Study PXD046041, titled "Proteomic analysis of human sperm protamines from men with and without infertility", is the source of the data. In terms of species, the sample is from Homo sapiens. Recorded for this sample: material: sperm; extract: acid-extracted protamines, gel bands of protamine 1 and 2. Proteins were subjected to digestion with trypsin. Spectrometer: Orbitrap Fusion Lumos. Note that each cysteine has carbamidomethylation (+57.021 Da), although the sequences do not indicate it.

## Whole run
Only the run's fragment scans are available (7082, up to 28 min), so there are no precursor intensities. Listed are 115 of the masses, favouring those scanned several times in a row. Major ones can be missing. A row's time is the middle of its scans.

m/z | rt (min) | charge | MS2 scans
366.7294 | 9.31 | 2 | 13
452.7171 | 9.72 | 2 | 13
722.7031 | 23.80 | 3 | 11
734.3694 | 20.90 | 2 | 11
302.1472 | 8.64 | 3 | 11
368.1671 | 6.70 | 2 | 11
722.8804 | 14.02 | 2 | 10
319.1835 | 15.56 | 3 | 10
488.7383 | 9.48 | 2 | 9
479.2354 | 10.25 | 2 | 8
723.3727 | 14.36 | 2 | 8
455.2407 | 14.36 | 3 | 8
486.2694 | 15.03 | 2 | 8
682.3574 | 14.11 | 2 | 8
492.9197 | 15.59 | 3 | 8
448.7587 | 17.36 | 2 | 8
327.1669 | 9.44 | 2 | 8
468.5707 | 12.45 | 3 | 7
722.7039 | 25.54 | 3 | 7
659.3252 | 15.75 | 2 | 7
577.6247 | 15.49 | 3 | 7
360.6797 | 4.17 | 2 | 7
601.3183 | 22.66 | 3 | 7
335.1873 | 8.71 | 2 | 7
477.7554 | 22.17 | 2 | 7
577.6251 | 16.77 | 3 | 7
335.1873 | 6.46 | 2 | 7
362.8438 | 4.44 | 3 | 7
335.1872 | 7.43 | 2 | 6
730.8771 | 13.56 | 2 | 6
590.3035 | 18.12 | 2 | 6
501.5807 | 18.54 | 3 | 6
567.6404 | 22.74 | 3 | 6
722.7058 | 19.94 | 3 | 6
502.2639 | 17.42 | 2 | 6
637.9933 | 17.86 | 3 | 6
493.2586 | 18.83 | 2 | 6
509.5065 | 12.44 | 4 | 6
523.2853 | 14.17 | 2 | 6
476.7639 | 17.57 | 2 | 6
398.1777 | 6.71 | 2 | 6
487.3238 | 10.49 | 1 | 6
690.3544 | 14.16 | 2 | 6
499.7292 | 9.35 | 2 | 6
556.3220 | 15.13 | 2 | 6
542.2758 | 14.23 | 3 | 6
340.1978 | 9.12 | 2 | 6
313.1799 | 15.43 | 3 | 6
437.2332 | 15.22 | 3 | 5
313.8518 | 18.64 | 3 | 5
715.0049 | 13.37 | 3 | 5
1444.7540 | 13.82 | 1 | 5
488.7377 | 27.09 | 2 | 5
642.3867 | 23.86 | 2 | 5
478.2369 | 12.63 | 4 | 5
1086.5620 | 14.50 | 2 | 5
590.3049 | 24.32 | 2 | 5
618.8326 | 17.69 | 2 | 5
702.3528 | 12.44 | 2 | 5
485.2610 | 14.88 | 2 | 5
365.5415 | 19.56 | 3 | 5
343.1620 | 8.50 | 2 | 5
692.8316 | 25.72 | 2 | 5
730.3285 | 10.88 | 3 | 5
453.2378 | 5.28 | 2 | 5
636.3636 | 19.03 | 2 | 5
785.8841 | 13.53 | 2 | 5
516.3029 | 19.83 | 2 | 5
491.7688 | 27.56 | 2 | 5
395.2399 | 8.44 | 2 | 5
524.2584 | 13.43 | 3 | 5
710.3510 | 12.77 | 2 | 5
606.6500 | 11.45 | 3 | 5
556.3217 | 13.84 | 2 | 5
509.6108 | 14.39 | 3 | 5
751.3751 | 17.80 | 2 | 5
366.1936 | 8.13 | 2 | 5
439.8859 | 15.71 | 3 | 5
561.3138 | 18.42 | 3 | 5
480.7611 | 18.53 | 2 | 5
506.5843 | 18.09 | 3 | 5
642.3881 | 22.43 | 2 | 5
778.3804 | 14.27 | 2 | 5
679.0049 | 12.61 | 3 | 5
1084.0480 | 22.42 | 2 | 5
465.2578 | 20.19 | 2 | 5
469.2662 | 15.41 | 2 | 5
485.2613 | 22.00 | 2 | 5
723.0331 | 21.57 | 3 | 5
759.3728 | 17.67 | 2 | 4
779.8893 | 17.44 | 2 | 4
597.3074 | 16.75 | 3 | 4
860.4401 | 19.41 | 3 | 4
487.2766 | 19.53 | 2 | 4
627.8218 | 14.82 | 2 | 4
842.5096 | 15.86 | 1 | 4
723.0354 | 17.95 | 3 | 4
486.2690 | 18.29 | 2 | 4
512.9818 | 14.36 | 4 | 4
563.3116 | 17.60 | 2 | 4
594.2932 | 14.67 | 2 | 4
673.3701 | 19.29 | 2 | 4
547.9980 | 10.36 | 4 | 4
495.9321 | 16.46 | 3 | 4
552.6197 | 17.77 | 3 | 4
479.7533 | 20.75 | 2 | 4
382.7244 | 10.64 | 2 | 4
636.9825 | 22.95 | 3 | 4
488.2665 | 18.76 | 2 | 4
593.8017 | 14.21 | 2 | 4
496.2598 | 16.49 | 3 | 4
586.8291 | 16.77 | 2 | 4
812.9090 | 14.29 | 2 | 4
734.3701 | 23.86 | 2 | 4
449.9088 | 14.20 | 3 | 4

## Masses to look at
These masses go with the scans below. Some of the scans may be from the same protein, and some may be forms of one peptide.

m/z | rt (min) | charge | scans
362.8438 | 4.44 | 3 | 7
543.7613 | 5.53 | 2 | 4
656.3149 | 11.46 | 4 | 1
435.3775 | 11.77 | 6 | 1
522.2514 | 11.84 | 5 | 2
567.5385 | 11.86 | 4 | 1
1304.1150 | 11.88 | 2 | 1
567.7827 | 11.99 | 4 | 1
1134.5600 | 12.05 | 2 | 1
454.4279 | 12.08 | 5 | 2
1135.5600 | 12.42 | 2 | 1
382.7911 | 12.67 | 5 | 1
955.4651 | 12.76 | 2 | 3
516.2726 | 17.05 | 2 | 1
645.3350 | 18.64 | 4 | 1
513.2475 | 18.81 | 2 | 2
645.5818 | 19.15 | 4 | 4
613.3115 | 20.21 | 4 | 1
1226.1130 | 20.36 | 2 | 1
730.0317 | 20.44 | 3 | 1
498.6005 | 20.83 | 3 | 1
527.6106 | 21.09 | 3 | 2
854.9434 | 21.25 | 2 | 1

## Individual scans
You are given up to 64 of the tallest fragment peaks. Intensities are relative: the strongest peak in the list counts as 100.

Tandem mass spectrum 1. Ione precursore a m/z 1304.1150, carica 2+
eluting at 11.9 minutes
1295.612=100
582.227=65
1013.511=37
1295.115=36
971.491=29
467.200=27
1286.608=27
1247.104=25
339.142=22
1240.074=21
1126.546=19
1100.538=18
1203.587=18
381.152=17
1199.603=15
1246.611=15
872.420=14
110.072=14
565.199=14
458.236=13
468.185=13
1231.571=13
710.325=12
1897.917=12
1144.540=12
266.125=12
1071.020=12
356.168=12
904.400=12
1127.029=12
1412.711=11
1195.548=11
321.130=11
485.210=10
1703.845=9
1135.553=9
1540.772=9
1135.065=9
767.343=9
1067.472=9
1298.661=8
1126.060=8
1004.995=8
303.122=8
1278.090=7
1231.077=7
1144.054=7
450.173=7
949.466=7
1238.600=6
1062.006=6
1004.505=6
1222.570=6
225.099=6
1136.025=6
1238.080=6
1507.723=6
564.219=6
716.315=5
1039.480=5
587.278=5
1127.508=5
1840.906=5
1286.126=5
Peak labels:
- 458.236: y4
- 587.278: y5
- 716.315: y6
- 872.420: y7
- 971.491: y8
- 1100.538: y9
- 1199.603: y10
- 1298.661: y11
- 1412.711: y12
- 1540.772: y13
- 1703.845: y14
- 1840.906: y15
- 1897.917: y16
- 949.466: y16²⁺
- 1013.511: y17²⁺
- 1071.020: y18²⁺
- 1135.065: y19²⁺
- 1203.587: y20²⁺
- 1247.104: y21²⁺
- 339.142: b3
- 467.200: b4
- 582.227: b5
- 710.325: b6
- 767.343: b7
- 904.400: b8
- 1067.472: b9
- 1507.723: b13
- 1144.054: b19²⁺
- 1231.077: b21²⁺
- 1004.505: y17-H2O²⁺
- 1004.995: y17-NH3²⁺
- 1062.006: y18-H2O²⁺
- 1126.060: y19-H2O²⁺
- 1126.546: y19-NH3²⁺
- 1238.080: y21-H2O²⁺
- 1238.600: y21-NH3²⁺
- 321.130: b3-H2O
- 450.173: b4-NH3
- 564.219: b5-H2O
- 565.199: b5-NH3
- 1222.570: b21-NH3²⁺
- 1295.115: prec-H2O²⁺
- 1295.612: prec-NH3²⁺
- 225.099: internal SH
- 266.125: internal HQ
- 381.152: internal HQN(deam)
- 468.185: internal SHQN(deam)
- 110.072: imm. H
- 1231.571: b21²⁺+i
Peptide matches:
- NSHQN(deam)KGHYQNVVEVREEHSSK	98%

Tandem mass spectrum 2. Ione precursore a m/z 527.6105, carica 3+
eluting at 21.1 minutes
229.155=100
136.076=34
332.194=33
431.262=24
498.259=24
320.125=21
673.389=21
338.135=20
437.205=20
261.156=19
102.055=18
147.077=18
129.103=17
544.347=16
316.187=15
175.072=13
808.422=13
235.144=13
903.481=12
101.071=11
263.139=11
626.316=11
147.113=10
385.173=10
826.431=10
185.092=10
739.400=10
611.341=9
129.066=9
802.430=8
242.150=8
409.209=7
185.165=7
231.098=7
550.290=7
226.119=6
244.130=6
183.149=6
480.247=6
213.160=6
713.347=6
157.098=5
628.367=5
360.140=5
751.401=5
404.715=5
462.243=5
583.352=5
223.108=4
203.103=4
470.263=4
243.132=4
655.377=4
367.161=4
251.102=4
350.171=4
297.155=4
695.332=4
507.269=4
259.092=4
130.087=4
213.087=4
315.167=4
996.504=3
Peak labels:
- 147.113: y1
- 261.156: y2
- 332.194: y3
- 431.262: y4
- 544.347: y5
- 673.389: y6
- 802.430: y7
- 903.481: y8
- 175.072: b2
- 338.135: b3
- 437.205: b4
- 550.290: b5
- 129.103: y1-H2O
- 130.087: y1-NH3
- 244.130: y2-NH3
- 315.167: y3-NH3
- 655.377: y6-H2O
- 507.269: y9-H2O²⁺
- 320.125: b3-H2O
- 147.077: a2
- 409.209: a4
- 185.165: internal VL-CO
- 203.103: internal TE-CO
- 213.087: internal TE-H2O
- 213.160: internal VL
- 223.108: internal SY-CO
- 231.098: internal TE
- 235.144: internal YV-CO
- 242.150: internal LQ
- 251.102: internal SY
- 259.092: internal EE
- 263.139: internal YV
- 350.171: internal SYV
- 360.140: internal TEE
- 101.071: imm. Q
- 102.055: imm. E
- 136.076: imm. Y
Peptide matches:
- SSYVLQTEELVANK	99%

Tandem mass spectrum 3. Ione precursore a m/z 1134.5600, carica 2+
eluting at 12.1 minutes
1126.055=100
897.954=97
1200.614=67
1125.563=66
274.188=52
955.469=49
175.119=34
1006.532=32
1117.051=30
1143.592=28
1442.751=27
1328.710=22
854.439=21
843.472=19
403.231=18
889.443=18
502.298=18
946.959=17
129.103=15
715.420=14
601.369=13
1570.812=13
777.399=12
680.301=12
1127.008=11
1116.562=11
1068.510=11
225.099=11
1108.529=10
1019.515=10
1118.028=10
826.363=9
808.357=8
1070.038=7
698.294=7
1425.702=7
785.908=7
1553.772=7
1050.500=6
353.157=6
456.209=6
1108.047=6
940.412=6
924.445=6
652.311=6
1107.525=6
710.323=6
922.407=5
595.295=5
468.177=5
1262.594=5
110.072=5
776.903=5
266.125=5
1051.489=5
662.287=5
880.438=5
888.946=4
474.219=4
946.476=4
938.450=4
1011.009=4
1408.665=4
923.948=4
Peak labels:
- 175.119: y1
- 274.188: y2
- 403.231: y3
- 502.298: y4
- 601.369: y5
- 843.472: y7
- 1006.532: y8
- 1143.592: y9
- 1200.614: y10
- 1328.710: y11
- 1442.751: y12
- 1570.812: y13
- 785.908: y13²⁺
- 854.439: y14²⁺
- 897.954: y15²⁺
- 955.469: y16²⁺
- 1019.515: y17²⁺
- 1070.038: y18²⁺
- 474.219: b4
- 826.363: b7
- 940.412: b8
- 1068.510: b9
- 1262.594: b11
- 1553.772: y13-NH3
- 776.903: y13-H2O²⁺
- 777.399: y13-NH3²⁺
- 888.946: y15-H2O²⁺
- 889.443: y15-NH3²⁺
- 946.959: y16-NH3²⁺
- 1011.009: y17-NH3²⁺
- 456.209: b4-H2O
- 680.301: b6-H2O
- 808.357: b7-H2O
- 922.407: b8-H2O
- 1050.500: b9-H2O
- 1051.489: b9-NH3
- 1107.525: b10-H2O
- 924.445: b16-H2O²⁺
- 1125.563: prec-H2O²⁺
- 1126.055: prec-NH3²⁺
- 225.099: internal SH
- 266.125: internal HQ
- 353.157: internal SHQ
- 110.072: imm. H
Peptide matches:
- ETKN(deam)SHQNKGHYQNVVEVR	99%

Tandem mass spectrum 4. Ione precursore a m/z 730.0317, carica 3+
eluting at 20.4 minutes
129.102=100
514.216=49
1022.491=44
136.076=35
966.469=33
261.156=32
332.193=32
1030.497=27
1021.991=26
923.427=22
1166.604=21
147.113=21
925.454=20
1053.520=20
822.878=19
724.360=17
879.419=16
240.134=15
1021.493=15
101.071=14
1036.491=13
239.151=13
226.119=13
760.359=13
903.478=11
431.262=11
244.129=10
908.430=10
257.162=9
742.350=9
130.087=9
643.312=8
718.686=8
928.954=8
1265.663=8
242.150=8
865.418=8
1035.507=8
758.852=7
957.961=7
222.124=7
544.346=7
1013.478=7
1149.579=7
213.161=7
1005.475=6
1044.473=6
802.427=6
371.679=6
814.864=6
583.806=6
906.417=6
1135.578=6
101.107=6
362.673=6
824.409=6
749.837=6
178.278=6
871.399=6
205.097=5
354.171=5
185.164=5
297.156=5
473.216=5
Relative to scan 2, this peptide measures about 607.26 Da heavier. Recurring here: scan 2's y1, y2, y3, y4 and y5.
Peak labels:
- 147.113: y1
- 261.156: y2
- 332.193: y3
- 431.262: y4
- 544.346: y5
- 824.409: y7
- 925.454: y8
- 1053.520: y9
- 1166.604: y10
- 583.806: y10²⁺
- 1265.663: y11
- 966.469: y18²⁺
- 1030.497: y19²⁺
- 257.162: b2
- 760.359: b8
- 923.427: b9
- 1022.491: b10
- 1135.578: b11
- 822.878: b15²⁺
- 879.419: b16²⁺
- 928.954: b17²⁺
- 1021.493: b19²⁺
- 129.102: y1-H2O
- 130.087: y1-NH3
- 244.129: y2-NH3
- 908.430: y8-NH3
- 1035.507: y9-H2O
- 1036.491: y9-NH3
- 1149.579: y10-NH3
- 957.961: y18-NH3²⁺
- 1021.991: y19-NH3²⁺
- 239.151: b2-H2O
- 240.134: b2-NH3
- 297.156: b3-NH3
- 742.350: b8-H2O
- 371.679: b8-H2O²⁺
- 749.837: b14-NH3²⁺
- 101.107: a1
- 724.360: prec-NH3³⁺
- 185.164: internal VL-CO
- 213.161: internal VL
- 242.150: internal LQ
- 101.071: imm. Q
- 136.076: imm. Y
Peptide matches:
- KQGGSQSSYVLQTEELVANK, carrying a sodium ion in place of a proton (+21.982 Da) at an undetermined site	90%

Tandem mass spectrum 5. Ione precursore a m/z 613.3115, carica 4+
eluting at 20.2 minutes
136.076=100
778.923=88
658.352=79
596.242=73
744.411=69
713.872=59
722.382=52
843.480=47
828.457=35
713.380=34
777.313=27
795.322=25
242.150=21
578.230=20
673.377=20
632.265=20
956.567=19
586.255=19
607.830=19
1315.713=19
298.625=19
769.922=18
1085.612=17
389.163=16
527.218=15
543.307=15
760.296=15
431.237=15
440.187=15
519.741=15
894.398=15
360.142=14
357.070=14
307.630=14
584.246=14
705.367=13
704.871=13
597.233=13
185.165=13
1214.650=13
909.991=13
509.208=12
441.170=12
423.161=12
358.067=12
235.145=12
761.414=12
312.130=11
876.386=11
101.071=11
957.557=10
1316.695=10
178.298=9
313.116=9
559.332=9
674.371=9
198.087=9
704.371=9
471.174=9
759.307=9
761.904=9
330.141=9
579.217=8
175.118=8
Peak labels:
- 175.118: y1
- 431.237: y3
- 559.332: y4
- 673.377: y5
- 744.411: y6
- 843.480: y7
- 956.567: y8
- 1085.612: y9
- 543.307: y9²⁺
- 1214.650: y10
- 607.830: y10²⁺
- 658.352: y11²⁺
- 722.382: y12²⁺
- 778.923: y13²⁺
- 828.457: y14²⁺
- 909.991: y15²⁺
- 330.141: b4
- 632.265: b7
- 795.322: b8
- 894.398: b9
- 713.380: y12-H2O²⁺
- 713.872: y12-NH3²⁺
- 769.922: y13-H2O²⁺
- 312.130: b4-H2O
- 313.116: b4-NH3
- 440.187: b5-H2O
- 441.170: b5-NH3
- 527.218: b6-H2O
- 777.313: b8-H2O
- 876.386: b9-H2O
- 101.071: a1
- 242.150: internal LQ
- 360.142: internal TEE
- 136.076: imm. Y
Peptide matches:
- QGGSQSSYVLQTEELVANKQQR	99%

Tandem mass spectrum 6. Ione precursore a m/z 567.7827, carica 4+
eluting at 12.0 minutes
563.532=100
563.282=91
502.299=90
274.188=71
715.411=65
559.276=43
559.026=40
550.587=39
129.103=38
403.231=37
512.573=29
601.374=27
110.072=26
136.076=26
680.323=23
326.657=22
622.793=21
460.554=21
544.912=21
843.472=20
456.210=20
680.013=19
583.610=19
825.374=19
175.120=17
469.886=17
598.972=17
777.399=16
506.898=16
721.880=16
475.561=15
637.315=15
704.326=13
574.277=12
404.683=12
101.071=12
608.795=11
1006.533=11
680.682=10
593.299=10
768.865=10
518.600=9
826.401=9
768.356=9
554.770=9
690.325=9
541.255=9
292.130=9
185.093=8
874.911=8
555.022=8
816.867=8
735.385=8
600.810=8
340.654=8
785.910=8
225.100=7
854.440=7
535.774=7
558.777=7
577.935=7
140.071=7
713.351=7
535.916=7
Same neutral mass as scan 3, in a different charge state and at about the same time. The peaks in common include that scan's y2, y3, y4, y5, y7, y8, y13²⁺ and y14²⁺.
Peak labels:
- 175.120: y1
- 274.188: y2
- 403.231: y3
- 502.299: y4
- 601.374: y5
- 715.411: y6
- 843.472: y7
- 1006.533: y8
- 600.810: y10²⁺
- 721.880: y12²⁺
- 785.910: y13²⁺
- 854.440: y14²⁺
- 598.972: y15³⁺
- 637.315: y16³⁺
- 680.013: y17³⁺
- 777.399: y13-NH3²⁺
- 456.210: b4-H2O
- 340.654: b6-H2O²⁺
- 404.683: b7-H2O²⁺
- 622.793: b11-H2O²⁺
- 704.326: b12-H2O²⁺
- 768.356: b13-H2O²⁺
- 825.374: b14-H2O²⁺
- 874.911: b15-H2O²⁺
- 563.282: prec-H2O⁴⁺
- 563.532: prec-NH3⁴⁺
- 225.100: internal SH
- 292.130: internal YQ
- 101.071: imm. Q
- 110.072: imm. H
- 136.076: imm. Y
- 768.865: b13-H2O²⁺+i
Peptide matches:
- ETKN(deam)SHQNKGHYQNVVEVR	90%

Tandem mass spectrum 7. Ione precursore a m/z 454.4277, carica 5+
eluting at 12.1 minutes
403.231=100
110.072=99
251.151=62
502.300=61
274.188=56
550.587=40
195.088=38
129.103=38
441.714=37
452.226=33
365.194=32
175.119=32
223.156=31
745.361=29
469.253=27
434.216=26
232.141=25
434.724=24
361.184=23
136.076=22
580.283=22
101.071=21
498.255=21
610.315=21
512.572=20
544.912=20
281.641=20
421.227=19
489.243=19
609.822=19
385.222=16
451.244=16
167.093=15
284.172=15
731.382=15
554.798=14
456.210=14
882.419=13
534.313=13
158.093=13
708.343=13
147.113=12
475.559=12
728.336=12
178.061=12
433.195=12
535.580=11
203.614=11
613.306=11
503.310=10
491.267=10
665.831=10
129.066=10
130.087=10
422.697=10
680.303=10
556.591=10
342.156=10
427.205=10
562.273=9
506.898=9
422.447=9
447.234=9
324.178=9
Same neutral mass as scan 6, at another charge and at about the same time. The peaks in common include scan 6's y1, y2, y3 and y4.
Peak labels:
- 175.119: y1
- 274.188: y2
- 403.231: y3
- 502.300: y4
- 556.591: b14³⁺
- 158.093: y1-NH3
- 385.222: y3-H2O
- 456.210: b4-H2O
- 680.303: b6-H2O
- 101.071: imm. Q
- 110.072: imm. H
- 136.076: imm. Y
Peptide matches:
- ETKN(deam)SHQNKGHYQNVVEVR	55%
- ETKNSHQN(deam)KGHYQNVVEVR	10%
- ETKNSHQNKGHYQ(deam)NVVEVR	5%
- ETKNSHQ(deam)NKGHYQNVVEVR	5%
The doubt is over which residue is modified.

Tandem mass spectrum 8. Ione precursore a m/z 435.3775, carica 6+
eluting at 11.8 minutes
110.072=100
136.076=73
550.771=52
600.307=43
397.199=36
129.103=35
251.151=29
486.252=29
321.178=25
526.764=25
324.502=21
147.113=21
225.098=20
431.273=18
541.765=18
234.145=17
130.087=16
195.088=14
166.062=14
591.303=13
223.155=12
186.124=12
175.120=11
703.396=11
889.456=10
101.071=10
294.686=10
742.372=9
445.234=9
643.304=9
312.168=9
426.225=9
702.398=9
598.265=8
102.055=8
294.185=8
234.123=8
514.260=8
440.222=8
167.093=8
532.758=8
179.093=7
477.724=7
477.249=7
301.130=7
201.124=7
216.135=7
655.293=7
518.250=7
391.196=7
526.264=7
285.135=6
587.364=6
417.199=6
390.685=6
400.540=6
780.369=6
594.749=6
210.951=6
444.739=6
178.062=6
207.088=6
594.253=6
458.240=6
Peak labels:
- 147.113: y1
- 234.145: y2
- 321.178: y3
- 458.240: y4
- 486.252: y8²⁺
- 324.502: y8³⁺
- 550.771: y9²⁺
- 600.307: y10²⁺
- 400.540: y10³⁺
- 514.260: y13³⁺
- 598.265: b10²⁺
- 655.293: b11²⁺
- 129.103: y1-H2O
- 130.087: y1-NH3
- 216.135: y2-H2O
- 440.222: y4-H2O
- 285.135: y5-H2O²⁺
- 477.249: y8-H2O²⁺
- 541.765: y9-H2O²⁺
- 591.303: y10-H2O²⁺
- 167.093: internal GH-CO
- 186.124: internal KG
- 195.088: internal GH
- 207.088: internal SH-H2O
- 225.098: internal SH
- 301.130: internal HY
- 101.071: imm. Q
- 102.055: imm. E
- 110.072: imm. H
- 136.076: imm. Y
Peptide matches:
- N(deam)SHQNKGHYQNVVEVREEHSSK	40%
- NSHQN(deam)KGHYQNVVEVREEHSSK	20%
- NSHQ(deam)NKGHYQNVVEVREEHSSK	15%
- NSHQNKGHYQ(deam)NVVEVREEHSSK	10%
The doubt is over which residue is modified.

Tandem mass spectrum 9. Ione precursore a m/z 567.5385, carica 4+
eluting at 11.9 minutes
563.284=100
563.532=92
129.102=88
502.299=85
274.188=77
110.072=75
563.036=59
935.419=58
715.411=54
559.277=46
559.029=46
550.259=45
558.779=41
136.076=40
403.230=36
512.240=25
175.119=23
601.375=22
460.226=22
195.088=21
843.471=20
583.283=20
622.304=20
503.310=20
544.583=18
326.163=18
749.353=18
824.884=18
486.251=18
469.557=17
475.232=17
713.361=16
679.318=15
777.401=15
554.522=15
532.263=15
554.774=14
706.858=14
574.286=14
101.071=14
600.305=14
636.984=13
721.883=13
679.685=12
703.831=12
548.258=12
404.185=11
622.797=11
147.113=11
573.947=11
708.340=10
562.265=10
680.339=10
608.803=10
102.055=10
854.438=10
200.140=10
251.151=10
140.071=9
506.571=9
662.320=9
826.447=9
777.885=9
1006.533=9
Against scan 6, this peptide measures about 0.98 Da lighter. Recurring here: that scan's y2, y3, y4, y6, y7, y8, y12²⁺ and y14²⁺. Shifted by that mass, divided by the ion's charge: scan 6's y16³⁺ to 636.984, y17³⁺ to 679.685.
Peak labels:
- 175.119: y1
- 274.188: y2
- 403.230: y3
- 502.299: y4
- 715.411: y6
- 843.471: y7
- 1006.533: y8
- 721.883: y12²⁺
- 854.438: y14²⁺
- 636.984: y16³⁺
- 679.685: y17³⁺
- 713.361: y18³⁺
- 622.304: b16³⁺
- 826.447: y7-NH3
- 777.401: y13-NH3²⁺
- 679.318: b6-H2O
- 622.797: b11-NH3²⁺
- 703.831: b12-H2O²⁺
- 824.884: b14-H2O²⁺
- 102.055: a1
- 563.036: prec-H2O⁴⁺
- 563.284: prec-NH3⁴⁺
- 195.088: internal GH
- 101.071: imm. Q
- 110.072: imm. H
- 136.076: imm. Y
- 563.532: prec-NH3⁴⁺+i
Peptide matches:
- ETKNSHQNKGHYQNVVEVR	99%

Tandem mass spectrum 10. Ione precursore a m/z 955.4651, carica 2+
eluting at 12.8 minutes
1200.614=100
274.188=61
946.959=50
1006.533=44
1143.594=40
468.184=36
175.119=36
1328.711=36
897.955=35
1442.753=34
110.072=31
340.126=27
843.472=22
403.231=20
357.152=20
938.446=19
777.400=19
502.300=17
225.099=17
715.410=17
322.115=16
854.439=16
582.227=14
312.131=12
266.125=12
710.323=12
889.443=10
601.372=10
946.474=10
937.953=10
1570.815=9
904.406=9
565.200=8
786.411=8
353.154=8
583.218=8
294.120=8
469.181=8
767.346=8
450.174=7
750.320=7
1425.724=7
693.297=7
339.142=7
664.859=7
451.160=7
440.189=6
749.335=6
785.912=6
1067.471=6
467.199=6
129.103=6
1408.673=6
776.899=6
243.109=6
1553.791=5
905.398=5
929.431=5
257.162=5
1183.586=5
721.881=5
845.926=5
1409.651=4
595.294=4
Relative to scan 6, the neutral mass is about 358.19 Da lighter. Shared peaks include scan 6's y4, y5, y6, y7, y8, y12²⁺, y13²⁺ and y14²⁺.
Peak labels:
- 175.119: y1
- 274.188: y2
- 403.231: y3
- 502.300: y4
- 601.372: y5
- 715.410: y6
- 843.472: y7
- 1006.533: y8
- 1143.594: y9
- 1200.614: y10
- 1328.711: y11
- 664.859: y11²⁺
- 1442.753: y12
- 721.881: y12²⁺
- 1570.815: y13
- 785.912: y13²⁺
- 854.439: y14²⁺
- 897.955: y15²⁺
- 340.126: b3
- 468.184: b4
- 582.227: b5
- 710.323: b6
- 767.346: b7
- 904.406: b8
- 1067.471: b9
- 257.162: y2-NH3
- 1183.586: y10-NH3
- 1425.724: y12-NH3
- 1553.791: y13-NH3
- 776.899: y13-H2O²⁺
- 777.400: y13-NH3²⁺
- 845.926: y14-NH3²⁺
- 889.443: y15-NH3²⁺
- 322.115: b3-H2O
- 450.174: b4-H2O
- 451.160: b4-NH3
- 565.200: b5-NH3
- 693.297: b6-NH3
- 749.335: b7-H2O
- 750.320: b7-NH3
- 312.131: a3
- 440.189: a4
- 946.959: prec-NH3²⁺
- 225.099: internal SH
- 243.109: internal QN
- 266.125: internal HQ
- 467.199: internal SHQN
- 110.072: imm. H
- 786.411: y13²⁺+i
Peptide matches:
- N(deam)SHQNKGHYQNVVEVR	99%

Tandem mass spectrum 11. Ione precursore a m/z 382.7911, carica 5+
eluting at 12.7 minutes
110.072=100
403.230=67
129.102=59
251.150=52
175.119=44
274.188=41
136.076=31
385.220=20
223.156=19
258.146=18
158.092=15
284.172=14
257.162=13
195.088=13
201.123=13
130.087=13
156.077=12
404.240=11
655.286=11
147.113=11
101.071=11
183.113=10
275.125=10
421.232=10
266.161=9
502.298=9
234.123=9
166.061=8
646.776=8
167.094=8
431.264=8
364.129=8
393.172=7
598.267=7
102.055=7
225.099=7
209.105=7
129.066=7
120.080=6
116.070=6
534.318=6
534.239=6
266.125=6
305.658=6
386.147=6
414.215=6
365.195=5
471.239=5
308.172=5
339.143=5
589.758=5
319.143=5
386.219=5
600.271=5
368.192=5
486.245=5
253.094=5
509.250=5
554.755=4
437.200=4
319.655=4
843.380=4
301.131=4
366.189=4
Peak labels:
- 175.119: y1
- 274.188: y2
- 403.230: y3
- 502.298: y4
- 339.143: b3
- 534.239: b9²⁺
- 598.267: b10²⁺
- 655.286: b11²⁺
- 437.200: b11³⁺
- 158.092: y1-NH3
- 257.162: y2-NH3
- 385.220: y3-H2O
- 225.099: b4-H2O²⁺
- 589.758: b10-NH3²⁺
- 646.776: b11-NH3²⁺
- 167.094: internal GH-CO
- 195.088: internal GH
- 266.125: internal HQ
- 301.131: internal HY
- 486.245: internal KGHY
- 509.250: internal HQN(deam)K
- 101.071: imm. Q
- 102.055: imm. E
- 110.072: imm. H
- 136.076: imm. Y
Peptide matches:
- NSHQN(deam)KGHYQNVVEVR	40%
- NSHQ(deam)NKGHYQNVVEVR	25%
- N(deam)SHQNKGHYQNVVEVR	15%
- NSHQNKGHYQ(deam)NVVEVR	10%
The doubt is over which residue is modified.

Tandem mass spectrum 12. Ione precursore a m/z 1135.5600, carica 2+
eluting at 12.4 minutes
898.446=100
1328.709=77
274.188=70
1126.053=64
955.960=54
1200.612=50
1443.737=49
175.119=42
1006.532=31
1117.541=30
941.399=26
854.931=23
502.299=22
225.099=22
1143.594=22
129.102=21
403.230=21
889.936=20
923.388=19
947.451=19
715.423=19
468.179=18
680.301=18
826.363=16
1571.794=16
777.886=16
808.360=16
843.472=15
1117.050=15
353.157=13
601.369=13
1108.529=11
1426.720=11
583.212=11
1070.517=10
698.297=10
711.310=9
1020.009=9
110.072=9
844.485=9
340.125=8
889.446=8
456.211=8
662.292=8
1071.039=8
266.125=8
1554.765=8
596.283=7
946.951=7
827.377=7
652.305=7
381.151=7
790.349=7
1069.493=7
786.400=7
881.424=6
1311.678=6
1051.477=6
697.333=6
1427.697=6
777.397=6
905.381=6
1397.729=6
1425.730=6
Peak labels:
- 175.119: y1
- 274.188: y2
- 403.230: y3
- 502.299: y4
- 601.369: y5
- 843.472: y7
- 1006.532: y8
- 1143.594: y9
- 1200.612: y10
- 1328.709: y11
- 1443.737: y12
- 1571.794: y13
- 786.400: y13²⁺
- 854.931: y14²⁺
- 898.446: y15²⁺
- 697.333: b6
- 1311.678: y11-NH3
- 1425.730: y12-H2O
- 1426.720: y12-NH3
- 1554.765: y13-NH3
- 777.397: y13-H2O²⁺
- 777.886: y13-NH3²⁺
- 889.446: y15-H2O²⁺
- 889.936: y15-NH3²⁺
- 946.951: y16-NH3²⁺
- 456.211: b4-NH3
- 680.301: b6-NH3
- 808.360: b7-NH3
- 923.388: b8-NH3
- 1051.477: b9-NH3
- 1126.053: prec-NH3²⁺
- 225.099: internal SH
- 266.125: internal HQ
- 353.157: internal SHQ
- 381.151: internal HQN(deam)
- 110.072: imm. H
- 947.451: y16-NH3²⁺+i
Peptide matches:
- ETKNSHQN(deam)KGHYQNVVEVR picked at isotope +2	80%
- ETKNSHQ(deam)NKGHYQNVVEVR picked at isotope +2	10%

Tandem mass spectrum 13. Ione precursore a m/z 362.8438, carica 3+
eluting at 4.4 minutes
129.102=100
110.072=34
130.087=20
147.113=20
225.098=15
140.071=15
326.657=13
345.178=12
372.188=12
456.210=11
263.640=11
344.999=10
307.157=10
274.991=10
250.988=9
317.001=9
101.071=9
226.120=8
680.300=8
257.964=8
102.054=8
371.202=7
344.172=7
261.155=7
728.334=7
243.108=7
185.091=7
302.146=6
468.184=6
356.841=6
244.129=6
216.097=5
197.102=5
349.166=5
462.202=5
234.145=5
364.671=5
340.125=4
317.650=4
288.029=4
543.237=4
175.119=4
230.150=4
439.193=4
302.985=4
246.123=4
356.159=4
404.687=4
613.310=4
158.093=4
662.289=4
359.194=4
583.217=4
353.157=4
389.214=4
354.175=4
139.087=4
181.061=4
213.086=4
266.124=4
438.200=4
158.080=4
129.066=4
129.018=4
Compared with scan 3, this peptide measures about 1181.60 Da lighter. Shifted by that mass, divided by the ion's charge: that scan's y11 to 147.113 (y1 here), y12 to 261.155 (y2 here), y13 to 389.214 (y3 here), y14²⁺ to 263.640 (y4²⁺ here), y15²⁺ to 307.157 (y5²⁺ here).
Peak labels:
- 147.113: y1
- 261.155: y2
- 389.214: y3
- 263.640: y4²⁺
- 613.310: y5
- 307.157: y5²⁺
- 728.334: y6
- 364.671: y6²⁺
- 359.194: b3
- 129.102: y1-H2O
- 130.087: y1-NH3
- 244.129: y2-NH3
- 371.202: y3-H2O
- 372.188: y3-NH3
- 356.159: y6-NH3²⁺
- 213.086: b2-H2O
- 456.210: b4-H2O
- 543.237: b5-H2O
- 680.300: b6-H2O
- 404.687: b7-H2O²⁺
- 462.202: b8-NH3²⁺
- 102.054: a1
- 356.841: prec-H2O³⁺
- 340.125: internal N(deam)SH
- 345.178: internal TKN(deam)
- 353.157: internal SHQ
- 468.184: internal N(deam)SHQ
- 101.071: imm. Q
- 110.072: imm. H
Peptide matches:
- ETKN(deam)SHQNK	99%

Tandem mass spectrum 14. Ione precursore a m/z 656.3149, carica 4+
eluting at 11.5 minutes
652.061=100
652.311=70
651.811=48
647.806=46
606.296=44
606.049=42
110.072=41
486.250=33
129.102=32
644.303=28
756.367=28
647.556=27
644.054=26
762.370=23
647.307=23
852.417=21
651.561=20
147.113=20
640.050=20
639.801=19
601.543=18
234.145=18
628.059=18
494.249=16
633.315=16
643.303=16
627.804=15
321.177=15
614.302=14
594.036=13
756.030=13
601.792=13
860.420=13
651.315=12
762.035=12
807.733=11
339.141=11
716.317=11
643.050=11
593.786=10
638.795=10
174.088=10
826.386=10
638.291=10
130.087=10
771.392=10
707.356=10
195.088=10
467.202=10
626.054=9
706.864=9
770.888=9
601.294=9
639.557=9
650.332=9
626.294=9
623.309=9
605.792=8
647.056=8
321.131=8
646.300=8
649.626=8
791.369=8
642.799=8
Peak labels: no ion series assigned
Peptide matches: not identified

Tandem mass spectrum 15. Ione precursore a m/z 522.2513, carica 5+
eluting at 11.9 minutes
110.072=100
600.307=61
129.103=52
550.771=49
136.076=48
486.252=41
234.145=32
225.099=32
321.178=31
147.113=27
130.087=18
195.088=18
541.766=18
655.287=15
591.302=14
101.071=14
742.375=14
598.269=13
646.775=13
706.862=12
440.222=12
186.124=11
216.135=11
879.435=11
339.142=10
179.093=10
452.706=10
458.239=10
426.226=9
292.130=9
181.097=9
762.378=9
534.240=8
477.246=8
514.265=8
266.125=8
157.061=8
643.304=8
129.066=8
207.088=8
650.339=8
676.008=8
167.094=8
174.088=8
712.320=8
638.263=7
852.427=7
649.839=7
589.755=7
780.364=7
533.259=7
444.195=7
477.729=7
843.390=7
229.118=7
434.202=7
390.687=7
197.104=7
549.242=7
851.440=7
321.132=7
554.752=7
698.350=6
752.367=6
Peak labels:
- 147.113: y1
- 234.145: y2
- 321.178: y3
- 458.239: y4
- 486.252: y8²⁺
- 550.771: y9²⁺
- 600.307: y10²⁺
- 649.839: y11²⁺
- 706.862: y12²⁺
- 514.265: y13³⁺
- 852.427: y14²⁺
- 676.008: y17³⁺
- 339.142: b3
- 452.706: b8²⁺
- 534.240: b9²⁺
- 598.269: b10²⁺
- 655.287: b11²⁺
- 129.103: y1-H2O
- 130.087: y1-NH3
- 216.135: y2-H2O
- 440.222: y4-H2O
- 477.246: y8-H2O²⁺
- 541.766: y9-H2O²⁺
- 591.302: y10-H2O²⁺
- 698.350: y12-NH3²⁺
- 762.378: y13-NH3²⁺
- 321.132: b3-H2O
- 225.099: b4-H2O²⁺
- 444.195: b8-NH3²⁺
- 589.755: b10-NH3²⁺
- 646.775: b11-NH3²⁺
- 174.088: a2
- 167.094: internal GH-CO
- 186.124: internal KG
- 195.088: internal GH
- 229.118: internal VE
- 266.125: internal HQ
- 292.130: internal YQ
- 101.071: imm. Q
- 110.072: imm. H
- 136.076: imm. Y
- 650.339: y11²⁺+i
Peptide matches:
- NSHQN(deam)KGHYQNVVEVREEHSSK	60%
- NSHQ(deam)NKGHYQNVVEVREEHSSK	35%
The doubt is over which residue is modified.

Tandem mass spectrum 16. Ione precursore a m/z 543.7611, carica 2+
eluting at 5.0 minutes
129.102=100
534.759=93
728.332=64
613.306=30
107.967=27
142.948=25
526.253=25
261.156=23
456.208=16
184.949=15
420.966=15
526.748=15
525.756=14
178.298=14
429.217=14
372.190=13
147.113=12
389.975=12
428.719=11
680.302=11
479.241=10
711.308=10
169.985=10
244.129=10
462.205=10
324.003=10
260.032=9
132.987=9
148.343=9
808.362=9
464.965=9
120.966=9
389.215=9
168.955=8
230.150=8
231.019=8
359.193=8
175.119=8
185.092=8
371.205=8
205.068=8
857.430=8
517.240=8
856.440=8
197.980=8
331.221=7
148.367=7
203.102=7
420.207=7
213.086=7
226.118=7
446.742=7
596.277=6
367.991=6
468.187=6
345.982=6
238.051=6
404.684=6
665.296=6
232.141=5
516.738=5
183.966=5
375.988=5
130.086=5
Same neutral mass as scan 13, in a different charge state. The peaks in common include that scan's b3, y1, y2, y3, y5 and y6.
Peak labels:
- 147.113: y1
- 261.156: y2
- 389.215: y3
- 613.306: y5
- 728.332: y6
- 428.719: y7²⁺
- 479.241: y8²⁺
- 359.193: b3
- 129.102: y1-H2O
- 130.086: y1-NH3
- 244.129: y2-NH3
- 371.205: y3-H2O
- 372.190: y3-NH3
- 596.277: y5-NH3
- 711.308: y6-NH3
- 420.207: y7-NH3²⁺
- 213.086: b2-H2O
- 456.208: b4-H2O
- 680.302: b6-H2O
- 808.362: b7-H2O
- 404.684: b7-H2O²⁺
- 203.102: a2
- 534.759: prec-H2O²⁺
- 230.150: internal TK
- 468.187: internal N(deam)SHQ
Peptide matches:
- ETKN(deam)SHQNK	99%

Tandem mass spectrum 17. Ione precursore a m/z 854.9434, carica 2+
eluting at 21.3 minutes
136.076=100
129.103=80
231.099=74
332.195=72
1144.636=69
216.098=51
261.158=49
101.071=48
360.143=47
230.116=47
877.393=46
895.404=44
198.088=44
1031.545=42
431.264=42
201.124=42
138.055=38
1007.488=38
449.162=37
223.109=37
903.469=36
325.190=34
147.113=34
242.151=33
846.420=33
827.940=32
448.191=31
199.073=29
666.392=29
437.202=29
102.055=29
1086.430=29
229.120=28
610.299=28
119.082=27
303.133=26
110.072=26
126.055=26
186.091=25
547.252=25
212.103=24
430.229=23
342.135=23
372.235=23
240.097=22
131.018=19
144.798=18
Relative to scan 2, this peptide measures about 128.06 Da heavier. Shared peaks include scan 2's y1, y2, y3, y4 and y8. Moved by the same mass: scan 2's b2 to 303.133 (b3 here).
Peak labels:
- 147.113: y1
- 261.158: y2
- 332.195: y3
- 431.264: y4
- 903.469: y8
- 1031.545: y9
- 1144.636: y10
- 216.098: b2
- 303.133: b3
- 129.103: y1-H2O
- 198.088: b2-H2O
- 199.073: b2-NH3
- 448.191: b4-H2O
- 449.162: b4-NH3
- 547.252: b5-H2O
- 101.071: a1
- 846.420: prec-NH3²⁺
- 212.103: internal QT-H2O
- 230.116: internal QT
- 231.099: internal TE
- 242.151: internal LQ
- 360.143: internal TEE
- 102.055: imm. E
- 136.076: imm. Y
Peptide matches:
- QSSYVLQTEELVANK	99%

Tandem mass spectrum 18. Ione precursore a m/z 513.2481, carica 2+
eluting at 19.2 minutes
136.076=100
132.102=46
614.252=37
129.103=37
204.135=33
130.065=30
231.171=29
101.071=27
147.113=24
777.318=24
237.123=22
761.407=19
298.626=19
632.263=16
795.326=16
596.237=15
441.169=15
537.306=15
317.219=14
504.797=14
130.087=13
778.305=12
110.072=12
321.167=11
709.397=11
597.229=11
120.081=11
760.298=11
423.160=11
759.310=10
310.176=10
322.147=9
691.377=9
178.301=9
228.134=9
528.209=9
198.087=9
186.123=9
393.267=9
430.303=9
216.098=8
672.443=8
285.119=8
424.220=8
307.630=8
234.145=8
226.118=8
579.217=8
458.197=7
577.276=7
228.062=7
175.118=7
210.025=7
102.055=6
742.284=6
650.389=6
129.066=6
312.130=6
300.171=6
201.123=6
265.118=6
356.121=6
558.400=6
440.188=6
Peak labels:
- 132.102: y1
- 231.171: y2
- 458.197: b5
- 632.263: b7
- 795.326: b8
- 312.130: b4-H2O
- 440.188: b5-H2O
- 441.169: b5-NH3
- 528.209: b6-NH3
- 614.252: b7-H2O
- 777.318: b8-H2O
- 778.305: b8-NH3
- 101.071: a1
- 136.076: imm. Y
Peptide matches:
- QGGSQSSYVL	80%

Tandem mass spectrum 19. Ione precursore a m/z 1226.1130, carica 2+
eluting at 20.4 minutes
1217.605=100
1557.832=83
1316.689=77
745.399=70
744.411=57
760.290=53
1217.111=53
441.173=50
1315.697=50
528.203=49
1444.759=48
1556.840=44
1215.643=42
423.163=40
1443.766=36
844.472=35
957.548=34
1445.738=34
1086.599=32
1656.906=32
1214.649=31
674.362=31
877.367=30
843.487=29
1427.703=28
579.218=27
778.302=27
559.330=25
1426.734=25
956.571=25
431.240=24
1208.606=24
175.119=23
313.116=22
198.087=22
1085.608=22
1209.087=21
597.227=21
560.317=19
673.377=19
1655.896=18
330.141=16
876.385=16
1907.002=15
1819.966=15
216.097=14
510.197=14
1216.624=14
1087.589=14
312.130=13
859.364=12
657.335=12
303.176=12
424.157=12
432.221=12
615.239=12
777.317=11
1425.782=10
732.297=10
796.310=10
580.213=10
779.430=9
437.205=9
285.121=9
Peak labels:
- 175.119: y1
- 303.176: y2
- 432.221: y3
- 560.317: y4
- 674.362: y5
- 745.399: y6
- 844.472: y7
- 957.548: y8
- 1086.599: y9
- 1215.643: y10
- 1316.689: y11
- 1444.759: y12
- 1557.832: y13
- 779.430: y13²⁺
- 1656.906: y14
- 1819.966: y15
- 1907.002: y16
- 330.141: b4
- 657.335: y5-NH3
- 1426.734: y12-H2O
- 1427.703: y12-NH3
- 312.130: b4-H2O
- 313.116: b4-NH3
- 441.173: b5-NH3
- 528.203: b6-NH3
- 615.239: b7-NH3
- 777.317: b8-H2O
- 778.302: b8-NH3
- 876.385: b9-H2O
- 877.367: b9-NH3
- 1217.111: prec-H2O²⁺
- 1217.605: prec-NH3²⁺
- 198.087: internal SQ-H2O
- 216.097: internal SQ
- 437.205: internal SSYV
Peptide matches:
- QGGSQSSYVLQTEELVANKQ(deam)QR	45%
- QGGSQSSYVLQTEELVAN(deam)KQQR	20%
- QGGSQSSYVLQTEELVANKQQ(deam)R	15%
The doubt is over which residue is modified.

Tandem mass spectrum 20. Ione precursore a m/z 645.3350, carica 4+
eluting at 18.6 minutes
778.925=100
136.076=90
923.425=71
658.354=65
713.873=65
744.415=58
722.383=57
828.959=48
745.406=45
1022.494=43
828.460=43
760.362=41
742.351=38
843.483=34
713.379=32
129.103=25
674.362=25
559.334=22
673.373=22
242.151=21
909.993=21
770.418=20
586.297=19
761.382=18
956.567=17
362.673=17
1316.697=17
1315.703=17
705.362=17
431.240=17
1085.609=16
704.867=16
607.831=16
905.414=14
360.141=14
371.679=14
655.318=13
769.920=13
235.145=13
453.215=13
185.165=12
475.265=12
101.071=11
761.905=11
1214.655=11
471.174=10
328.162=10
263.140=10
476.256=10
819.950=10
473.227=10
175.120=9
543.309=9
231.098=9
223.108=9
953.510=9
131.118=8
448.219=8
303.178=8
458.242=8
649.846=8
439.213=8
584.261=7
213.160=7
Against scan 5, this peptide measures about 128.09 Da heavier. Shared peaks include that scan's y9²⁺, y10, y10²⁺, y11²⁺, y12²⁺, y13²⁺, y14²⁺ and y15²⁺. Shifted by that mass: that scan's b4 to 458.242 (b5 here), b7 to 760.362 (b8 here), b8 to 923.425 (b9 here), b9 to 1022.494 (b10 here).
Peak labels:
- 175.120: y1
- 303.178: y2
- 431.240: y3
- 559.334: y4
- 673.373: y5
- 744.415: y6
- 843.483: y7
- 956.567: y8
- 1085.609: y9
- 543.309: y9²⁺
- 1214.655: y10
- 607.831: y10²⁺
- 1315.703: y11
- 658.354: y11²⁺
- 722.383: y12²⁺
- 778.925: y13²⁺
- 828.460: y14²⁺
- 909.993: y15²⁺
- 953.510: y16²⁺
- 458.242: b5
- 586.297: b6
- 760.362: b8
- 923.425: b9
- 1022.494: b10
- 649.846: y11-NH3²⁺
- 713.379: y12-H2O²⁺
- 713.873: y12-NH3²⁺
- 769.920: y13-H2O²⁺
- 770.418: y13-NH3²⁺
- 819.950: y14-NH3²⁺
- 655.318: b7-H2O
- 328.162: b7-H2O²⁺
- 742.351: b8-H2O
- 371.679: b8-H2O²⁺
- 905.414: b9-H2O
- 453.215: b9-H2O²⁺
- 185.165: internal VL-CO
- 213.160: internal VL
- 231.098: internal TE
- 235.145: internal YV-CO
- 242.151: internal LQ
- 263.140: internal YV
- 360.141: internal TEE
- 473.227: internal TEEL
- 101.071: imm. Q
- 136.076: imm. Y
- 828.959: y14²⁺+i
- 1316.697: y11+i
Peptide matches:
- KQGGSQSSYVLQTEELVANKQQR	99%

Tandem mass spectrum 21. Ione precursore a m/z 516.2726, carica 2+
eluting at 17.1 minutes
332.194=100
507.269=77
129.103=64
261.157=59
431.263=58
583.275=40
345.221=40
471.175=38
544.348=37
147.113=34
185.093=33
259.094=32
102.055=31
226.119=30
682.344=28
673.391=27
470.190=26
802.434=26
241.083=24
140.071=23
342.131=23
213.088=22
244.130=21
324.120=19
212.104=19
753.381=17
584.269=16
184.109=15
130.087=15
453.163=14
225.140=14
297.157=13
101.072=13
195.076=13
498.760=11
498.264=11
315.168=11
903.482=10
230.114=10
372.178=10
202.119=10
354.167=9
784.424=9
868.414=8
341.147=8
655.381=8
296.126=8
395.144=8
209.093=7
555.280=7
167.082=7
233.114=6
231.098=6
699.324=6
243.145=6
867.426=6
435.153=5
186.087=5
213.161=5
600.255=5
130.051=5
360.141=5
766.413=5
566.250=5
Compared with scan 2, the neutral mass is about 549.28 Da lighter. Shared peaks include that scan's y1, y2, y3, y4, y5, y6, y7 and y8.
Peak labels:
- 147.113: y1
- 261.157: y2
- 332.194: y3
- 431.263: y4
- 544.348: y5
- 673.391: y6
- 802.434: y7
- 903.482: y8
- 230.114: b2
- 129.103: y1-H2O
- 130.087: y1-NH3
- 243.145: y2-H2O
- 244.130: y2-NH3
- 315.168: y3-NH3
- 655.381: y6-H2O
- 784.424: y7-H2O
- 212.104: b2-H2O
- 213.088: b2-NH3
- 341.147: b3-H2O
- 342.131: b3-NH3
- 470.190: b4-H2O
- 471.175: b4-NH3
- 583.275: b5-H2O
- 682.344: b6-H2O
- 753.381: b7-H2O
- 867.426: b8-H2O
- 868.414: b8-NH3
- 101.072: a1
- 202.119: a2
- 507.269: prec-H2O²⁺
- 186.087: internal AN
- 213.161: internal LV
- 231.098: internal TE
- 241.083: internal EE-H2O
- 259.094: internal EE
- 354.167: internal EEL-H2O
- 360.141: internal TEE
- 372.178: internal EEL
- 102.055: imm. E
Peptide matches:
- QTEELVANK	99%

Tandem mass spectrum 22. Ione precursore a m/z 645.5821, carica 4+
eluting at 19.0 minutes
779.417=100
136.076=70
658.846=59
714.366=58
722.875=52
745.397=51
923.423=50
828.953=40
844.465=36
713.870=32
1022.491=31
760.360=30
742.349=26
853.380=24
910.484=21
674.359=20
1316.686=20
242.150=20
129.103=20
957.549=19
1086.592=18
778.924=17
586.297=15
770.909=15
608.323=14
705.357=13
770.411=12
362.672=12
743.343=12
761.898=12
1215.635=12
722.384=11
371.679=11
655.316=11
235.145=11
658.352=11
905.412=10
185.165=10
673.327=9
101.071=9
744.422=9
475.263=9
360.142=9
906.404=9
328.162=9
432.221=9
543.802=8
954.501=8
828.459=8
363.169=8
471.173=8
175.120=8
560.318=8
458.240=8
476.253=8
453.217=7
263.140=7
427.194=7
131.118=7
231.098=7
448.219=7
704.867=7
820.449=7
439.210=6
Compared with scan 20, this peptide measures about 0.99 Da heavier. The peaks in common include that scan's b5, b6, b8, b9, b10 and y1. Moved by the same mass: scan 20's y3 to 432.221, y4 to 560.318, y5 to 674.359, y6 to 745.397, y7 to 844.465.
Peak labels:
- 175.120: y1
- 432.221: y3
- 560.318: y4
- 674.359: y5
- 745.397: y6
- 844.465: y7
- 957.549: y8
- 1086.592: y9
- 543.802: y9²⁺
- 1215.635: y10
- 608.323: y10²⁺
- 1316.686: y11
- 658.846: y11²⁺
- 722.875: y12²⁺
- 779.417: y13²⁺
- 828.953: y14²⁺
- 910.484: y15²⁺
- 458.240: b5
- 586.297: b6
- 673.327: b7
- 760.360: b8
- 923.423: b9
- 1022.491: b10
- 713.870: y12-H2O²⁺
- 714.366: y12-NH3²⁺
- 770.411: y13-H2O²⁺
- 770.909: y13-NH3²⁺
- 655.316: b7-H2O
- 328.162: b7-H2O²⁺
- 742.349: b8-H2O
- 371.679: b8-H2O²⁺
- 905.412: b9-H2O
- 906.404: b9-NH3
- 231.098: internal TE
- 235.145: internal YV-CO
- 242.150: internal LQ
- 263.140: internal YV
- 360.142: internal TEE
- 101.071: imm. Q
- 136.076: imm. Y
Peptide matches:
- KQGGSQSSYVLQTEELVANKQQ(deam)R	55%
- KQGGSQSSYVLQTEELVANKQ(deam)QR	40%
The doubt is over which residue is modified.

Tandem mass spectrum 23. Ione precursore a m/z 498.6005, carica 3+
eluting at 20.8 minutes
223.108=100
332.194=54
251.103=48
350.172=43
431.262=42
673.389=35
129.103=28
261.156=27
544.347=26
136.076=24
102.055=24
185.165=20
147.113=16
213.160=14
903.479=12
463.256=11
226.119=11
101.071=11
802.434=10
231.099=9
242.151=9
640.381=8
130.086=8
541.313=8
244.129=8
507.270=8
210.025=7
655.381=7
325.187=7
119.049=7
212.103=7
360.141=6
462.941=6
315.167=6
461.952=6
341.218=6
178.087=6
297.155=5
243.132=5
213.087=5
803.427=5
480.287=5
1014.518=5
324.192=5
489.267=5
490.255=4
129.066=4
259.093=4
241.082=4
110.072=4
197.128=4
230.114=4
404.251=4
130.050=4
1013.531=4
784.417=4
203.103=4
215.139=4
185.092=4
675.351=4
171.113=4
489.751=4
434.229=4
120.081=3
Compared with scan 2, the neutral mass is about 87.03 Da lighter. Shared peaks include scan 2's y1, y2, y3, y4, y5, y6, y7 and y8. Moved by the same mass: scan 2's b3 to 251.103 (b2 here), b4 to 350.172 (b3 here), b5 to 463.256 (b4 here).
Peak labels:
- 147.113: y1
- 261.156: y2
- 332.194: y3
- 431.262: y4
- 544.347: y5
- 673.389: y6
- 802.434: y7
- 903.479: y8
- 251.103: b2
- 350.172: b3
- 463.256: b4
- 129.103: y1-H2O
- 130.086: y1-NH3
- 244.129: y2-NH3
- 315.167: y3-NH3
- 655.381: y6-H2O
- 784.417: y7-H2O
- 1013.531: y9-H2O
- 1014.518: y9-NH3
- 507.270: y9-H2O²⁺
- 223.108: a2
- 171.113: internal VA
- 185.165: internal VL-CO
- 203.103: internal TE-CO
- 212.103: internal QT-H2O
- 213.087: internal TE-H2O
- 213.160: internal VL
- 230.114: internal QT
- 231.099: internal TE
- 241.082: internal EE-H2O
- 242.151: internal LQ
- 259.093: internal EE
- 341.218: internal VLQ
- 360.141: internal TEE
- 101.071: imm. Q
- 102.055: imm. E
- 136.076: imm. Y
Peptide matches:
- SYVLQTEELVANK	99%

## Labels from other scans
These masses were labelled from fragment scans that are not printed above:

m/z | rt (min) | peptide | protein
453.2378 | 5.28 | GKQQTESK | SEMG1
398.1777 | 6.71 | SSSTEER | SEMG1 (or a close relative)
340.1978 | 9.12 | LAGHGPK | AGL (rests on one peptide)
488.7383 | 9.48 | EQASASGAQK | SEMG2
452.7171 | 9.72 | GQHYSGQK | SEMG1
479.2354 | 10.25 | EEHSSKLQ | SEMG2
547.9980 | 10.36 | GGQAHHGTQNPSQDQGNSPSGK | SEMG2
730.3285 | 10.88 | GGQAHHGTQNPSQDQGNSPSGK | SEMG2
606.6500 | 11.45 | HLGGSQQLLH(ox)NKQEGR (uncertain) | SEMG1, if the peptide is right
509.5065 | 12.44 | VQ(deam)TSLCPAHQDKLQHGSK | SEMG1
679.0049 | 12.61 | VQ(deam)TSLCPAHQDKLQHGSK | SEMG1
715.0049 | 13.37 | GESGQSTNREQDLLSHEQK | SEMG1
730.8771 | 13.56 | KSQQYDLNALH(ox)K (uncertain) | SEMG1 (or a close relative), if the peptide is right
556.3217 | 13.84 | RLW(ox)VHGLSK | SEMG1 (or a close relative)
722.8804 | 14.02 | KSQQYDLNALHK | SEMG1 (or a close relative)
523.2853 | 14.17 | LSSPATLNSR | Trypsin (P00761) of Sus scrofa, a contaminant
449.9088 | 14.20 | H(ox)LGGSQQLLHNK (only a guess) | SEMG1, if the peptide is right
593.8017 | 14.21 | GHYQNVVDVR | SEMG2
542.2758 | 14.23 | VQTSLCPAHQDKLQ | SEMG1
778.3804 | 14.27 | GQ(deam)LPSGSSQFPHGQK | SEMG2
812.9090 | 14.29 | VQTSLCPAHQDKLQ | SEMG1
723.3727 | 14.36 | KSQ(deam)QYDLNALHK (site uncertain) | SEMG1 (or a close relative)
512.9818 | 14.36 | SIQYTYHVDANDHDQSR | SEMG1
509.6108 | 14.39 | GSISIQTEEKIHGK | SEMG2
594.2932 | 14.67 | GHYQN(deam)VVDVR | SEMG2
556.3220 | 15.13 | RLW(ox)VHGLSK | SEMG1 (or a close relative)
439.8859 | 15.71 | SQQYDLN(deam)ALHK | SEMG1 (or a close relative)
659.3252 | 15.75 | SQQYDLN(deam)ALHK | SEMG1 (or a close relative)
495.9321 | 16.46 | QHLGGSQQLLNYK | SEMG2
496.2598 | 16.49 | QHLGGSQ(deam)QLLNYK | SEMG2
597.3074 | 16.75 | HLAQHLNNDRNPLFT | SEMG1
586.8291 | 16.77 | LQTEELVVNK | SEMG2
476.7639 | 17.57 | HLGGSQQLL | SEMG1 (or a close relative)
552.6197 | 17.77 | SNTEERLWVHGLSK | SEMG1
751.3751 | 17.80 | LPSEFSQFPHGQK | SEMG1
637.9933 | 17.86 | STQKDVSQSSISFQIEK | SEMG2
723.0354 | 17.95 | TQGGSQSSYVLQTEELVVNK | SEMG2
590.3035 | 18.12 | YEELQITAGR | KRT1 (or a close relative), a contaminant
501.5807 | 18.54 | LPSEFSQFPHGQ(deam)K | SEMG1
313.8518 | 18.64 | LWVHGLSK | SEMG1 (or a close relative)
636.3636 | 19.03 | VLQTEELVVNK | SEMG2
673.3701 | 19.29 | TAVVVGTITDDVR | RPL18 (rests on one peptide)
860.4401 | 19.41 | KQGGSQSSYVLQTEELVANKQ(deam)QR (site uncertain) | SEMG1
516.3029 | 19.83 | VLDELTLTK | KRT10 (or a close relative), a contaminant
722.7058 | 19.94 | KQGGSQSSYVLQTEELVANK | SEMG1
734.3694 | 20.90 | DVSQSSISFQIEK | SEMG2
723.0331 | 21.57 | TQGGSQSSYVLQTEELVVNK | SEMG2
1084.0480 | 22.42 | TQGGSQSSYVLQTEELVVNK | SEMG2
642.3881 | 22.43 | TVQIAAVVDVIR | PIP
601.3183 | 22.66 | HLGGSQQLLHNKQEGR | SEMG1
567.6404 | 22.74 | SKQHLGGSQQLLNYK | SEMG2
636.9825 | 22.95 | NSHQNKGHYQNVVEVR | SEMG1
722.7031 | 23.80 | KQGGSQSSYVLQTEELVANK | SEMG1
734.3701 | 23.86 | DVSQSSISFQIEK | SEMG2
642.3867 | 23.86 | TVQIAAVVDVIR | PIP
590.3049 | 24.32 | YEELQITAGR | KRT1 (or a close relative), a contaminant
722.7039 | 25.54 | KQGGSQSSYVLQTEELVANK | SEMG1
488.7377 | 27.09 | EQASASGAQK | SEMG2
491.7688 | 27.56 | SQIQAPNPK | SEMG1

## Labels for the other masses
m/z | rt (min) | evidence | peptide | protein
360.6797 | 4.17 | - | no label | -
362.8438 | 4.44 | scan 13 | ETKN(deam)SHQNK | SEMG1 (or a close relative)
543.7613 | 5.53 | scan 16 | ETKN(deam)SHQNK | SEMG1 (or a close relative)
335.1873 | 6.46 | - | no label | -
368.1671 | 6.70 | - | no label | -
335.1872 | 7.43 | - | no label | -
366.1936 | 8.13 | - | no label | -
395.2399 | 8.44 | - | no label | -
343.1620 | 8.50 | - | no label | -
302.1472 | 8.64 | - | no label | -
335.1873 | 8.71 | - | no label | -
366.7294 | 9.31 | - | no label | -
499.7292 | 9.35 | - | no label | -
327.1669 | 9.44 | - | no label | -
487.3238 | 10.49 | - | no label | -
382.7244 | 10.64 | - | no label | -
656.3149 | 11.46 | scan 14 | no label | -
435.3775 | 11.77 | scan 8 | N(deam)SHQNKGHYQNVVEVREEHSSK (site uncertain) | SEMG1
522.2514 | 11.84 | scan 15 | NSHQN(deam)KGHYQNVVEVREEHSSK (site uncertain) | SEMG1
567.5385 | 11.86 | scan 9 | ETKNSHQNKGHYQNVVEVR | SEMG1
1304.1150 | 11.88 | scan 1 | NSHQN(deam)KGHYQNVVEVREEHSSK | SEMG1
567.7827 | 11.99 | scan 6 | ETKN(deam)SHQNKGHYQNVVEVR | SEMG1
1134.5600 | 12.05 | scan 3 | ETKN(deam)SHQNKGHYQNVVEVR | SEMG1
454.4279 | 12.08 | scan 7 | ETKN(deam)SHQNKGHYQNVVEVR (uncertain) | SEMG1, if the peptide is right
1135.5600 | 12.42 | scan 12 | ETKNSHQN(deam)KGHYQNVVEVR picked at isotope +2 (uncertain) | SEMG1
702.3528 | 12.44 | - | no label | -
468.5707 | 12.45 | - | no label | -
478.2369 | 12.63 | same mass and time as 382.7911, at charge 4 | NSHQN(deam)KGHYQNVVEVR (site uncertain) | SEMG1
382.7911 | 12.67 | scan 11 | NSHQN(deam)KGHYQNVVEVR (site uncertain) | SEMG1
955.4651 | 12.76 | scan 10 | N(deam)SHQNKGHYQNVVEVR | SEMG1
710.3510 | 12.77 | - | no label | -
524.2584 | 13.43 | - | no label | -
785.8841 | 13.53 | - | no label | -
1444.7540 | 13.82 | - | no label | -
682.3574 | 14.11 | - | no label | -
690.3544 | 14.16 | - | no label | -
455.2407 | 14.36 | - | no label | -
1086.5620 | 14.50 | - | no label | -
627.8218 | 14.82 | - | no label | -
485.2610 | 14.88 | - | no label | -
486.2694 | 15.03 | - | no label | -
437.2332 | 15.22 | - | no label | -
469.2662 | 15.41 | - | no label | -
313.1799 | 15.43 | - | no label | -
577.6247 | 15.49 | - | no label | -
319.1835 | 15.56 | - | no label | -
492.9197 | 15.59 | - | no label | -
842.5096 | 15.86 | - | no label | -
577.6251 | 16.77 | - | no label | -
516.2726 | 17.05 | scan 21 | QTEELVANK | SEMG1
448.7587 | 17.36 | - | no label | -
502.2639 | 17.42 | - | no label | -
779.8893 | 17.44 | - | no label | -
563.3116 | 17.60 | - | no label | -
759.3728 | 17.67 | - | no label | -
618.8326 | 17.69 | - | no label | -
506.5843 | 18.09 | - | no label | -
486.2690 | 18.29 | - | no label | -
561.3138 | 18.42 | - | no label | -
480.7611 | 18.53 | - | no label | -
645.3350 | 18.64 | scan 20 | KQGGSQSSYVLQTEELVANKQQR | SEMG1
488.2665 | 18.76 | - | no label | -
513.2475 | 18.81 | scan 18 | QGGSQSSYVL (uncertain) | SEMG1 (or a close relative), if the peptide is right
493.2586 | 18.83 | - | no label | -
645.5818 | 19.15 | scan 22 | KQGGSQSSYVLQTEELVANKQQ(deam)R (site uncertain) | SEMG1
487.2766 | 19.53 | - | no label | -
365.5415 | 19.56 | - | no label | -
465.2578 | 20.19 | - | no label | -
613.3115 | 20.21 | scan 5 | QGGSQSSYVLQTEELVANKQQR | SEMG1
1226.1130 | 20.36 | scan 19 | QGGSQSSYVLQTEELVANKQ(deam)QR (site uncertain) | SEMG1
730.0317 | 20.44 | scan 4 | KQGGSQSSYVLQTEELVANK with a sodium ion in place of a proton (+21.982 Da) (unlocalised) | SEMG1
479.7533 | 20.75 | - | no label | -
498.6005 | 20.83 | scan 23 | SYVLQTEELVANK | SEMG1
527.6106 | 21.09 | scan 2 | SSYVLQTEELVANK | SEMG1
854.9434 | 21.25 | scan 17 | QSSYVLQTEELVANK | SEMG1
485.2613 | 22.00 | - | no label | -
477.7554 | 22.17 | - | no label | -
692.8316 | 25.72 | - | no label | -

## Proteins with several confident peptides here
- Scans 1, 2, 3, 4, 5, 6, 8, 9, 10, 11, 12, 13, 15, 16, 17, 19, 20, 21, 22 and 23: 11 peptides of Semenogelin-1 (SEMG1, P04279). These scans cover residues 186-233 of its 462 residues. 1 of the peptides could also come from a close relative. Scans 7 and 18 may belong here too.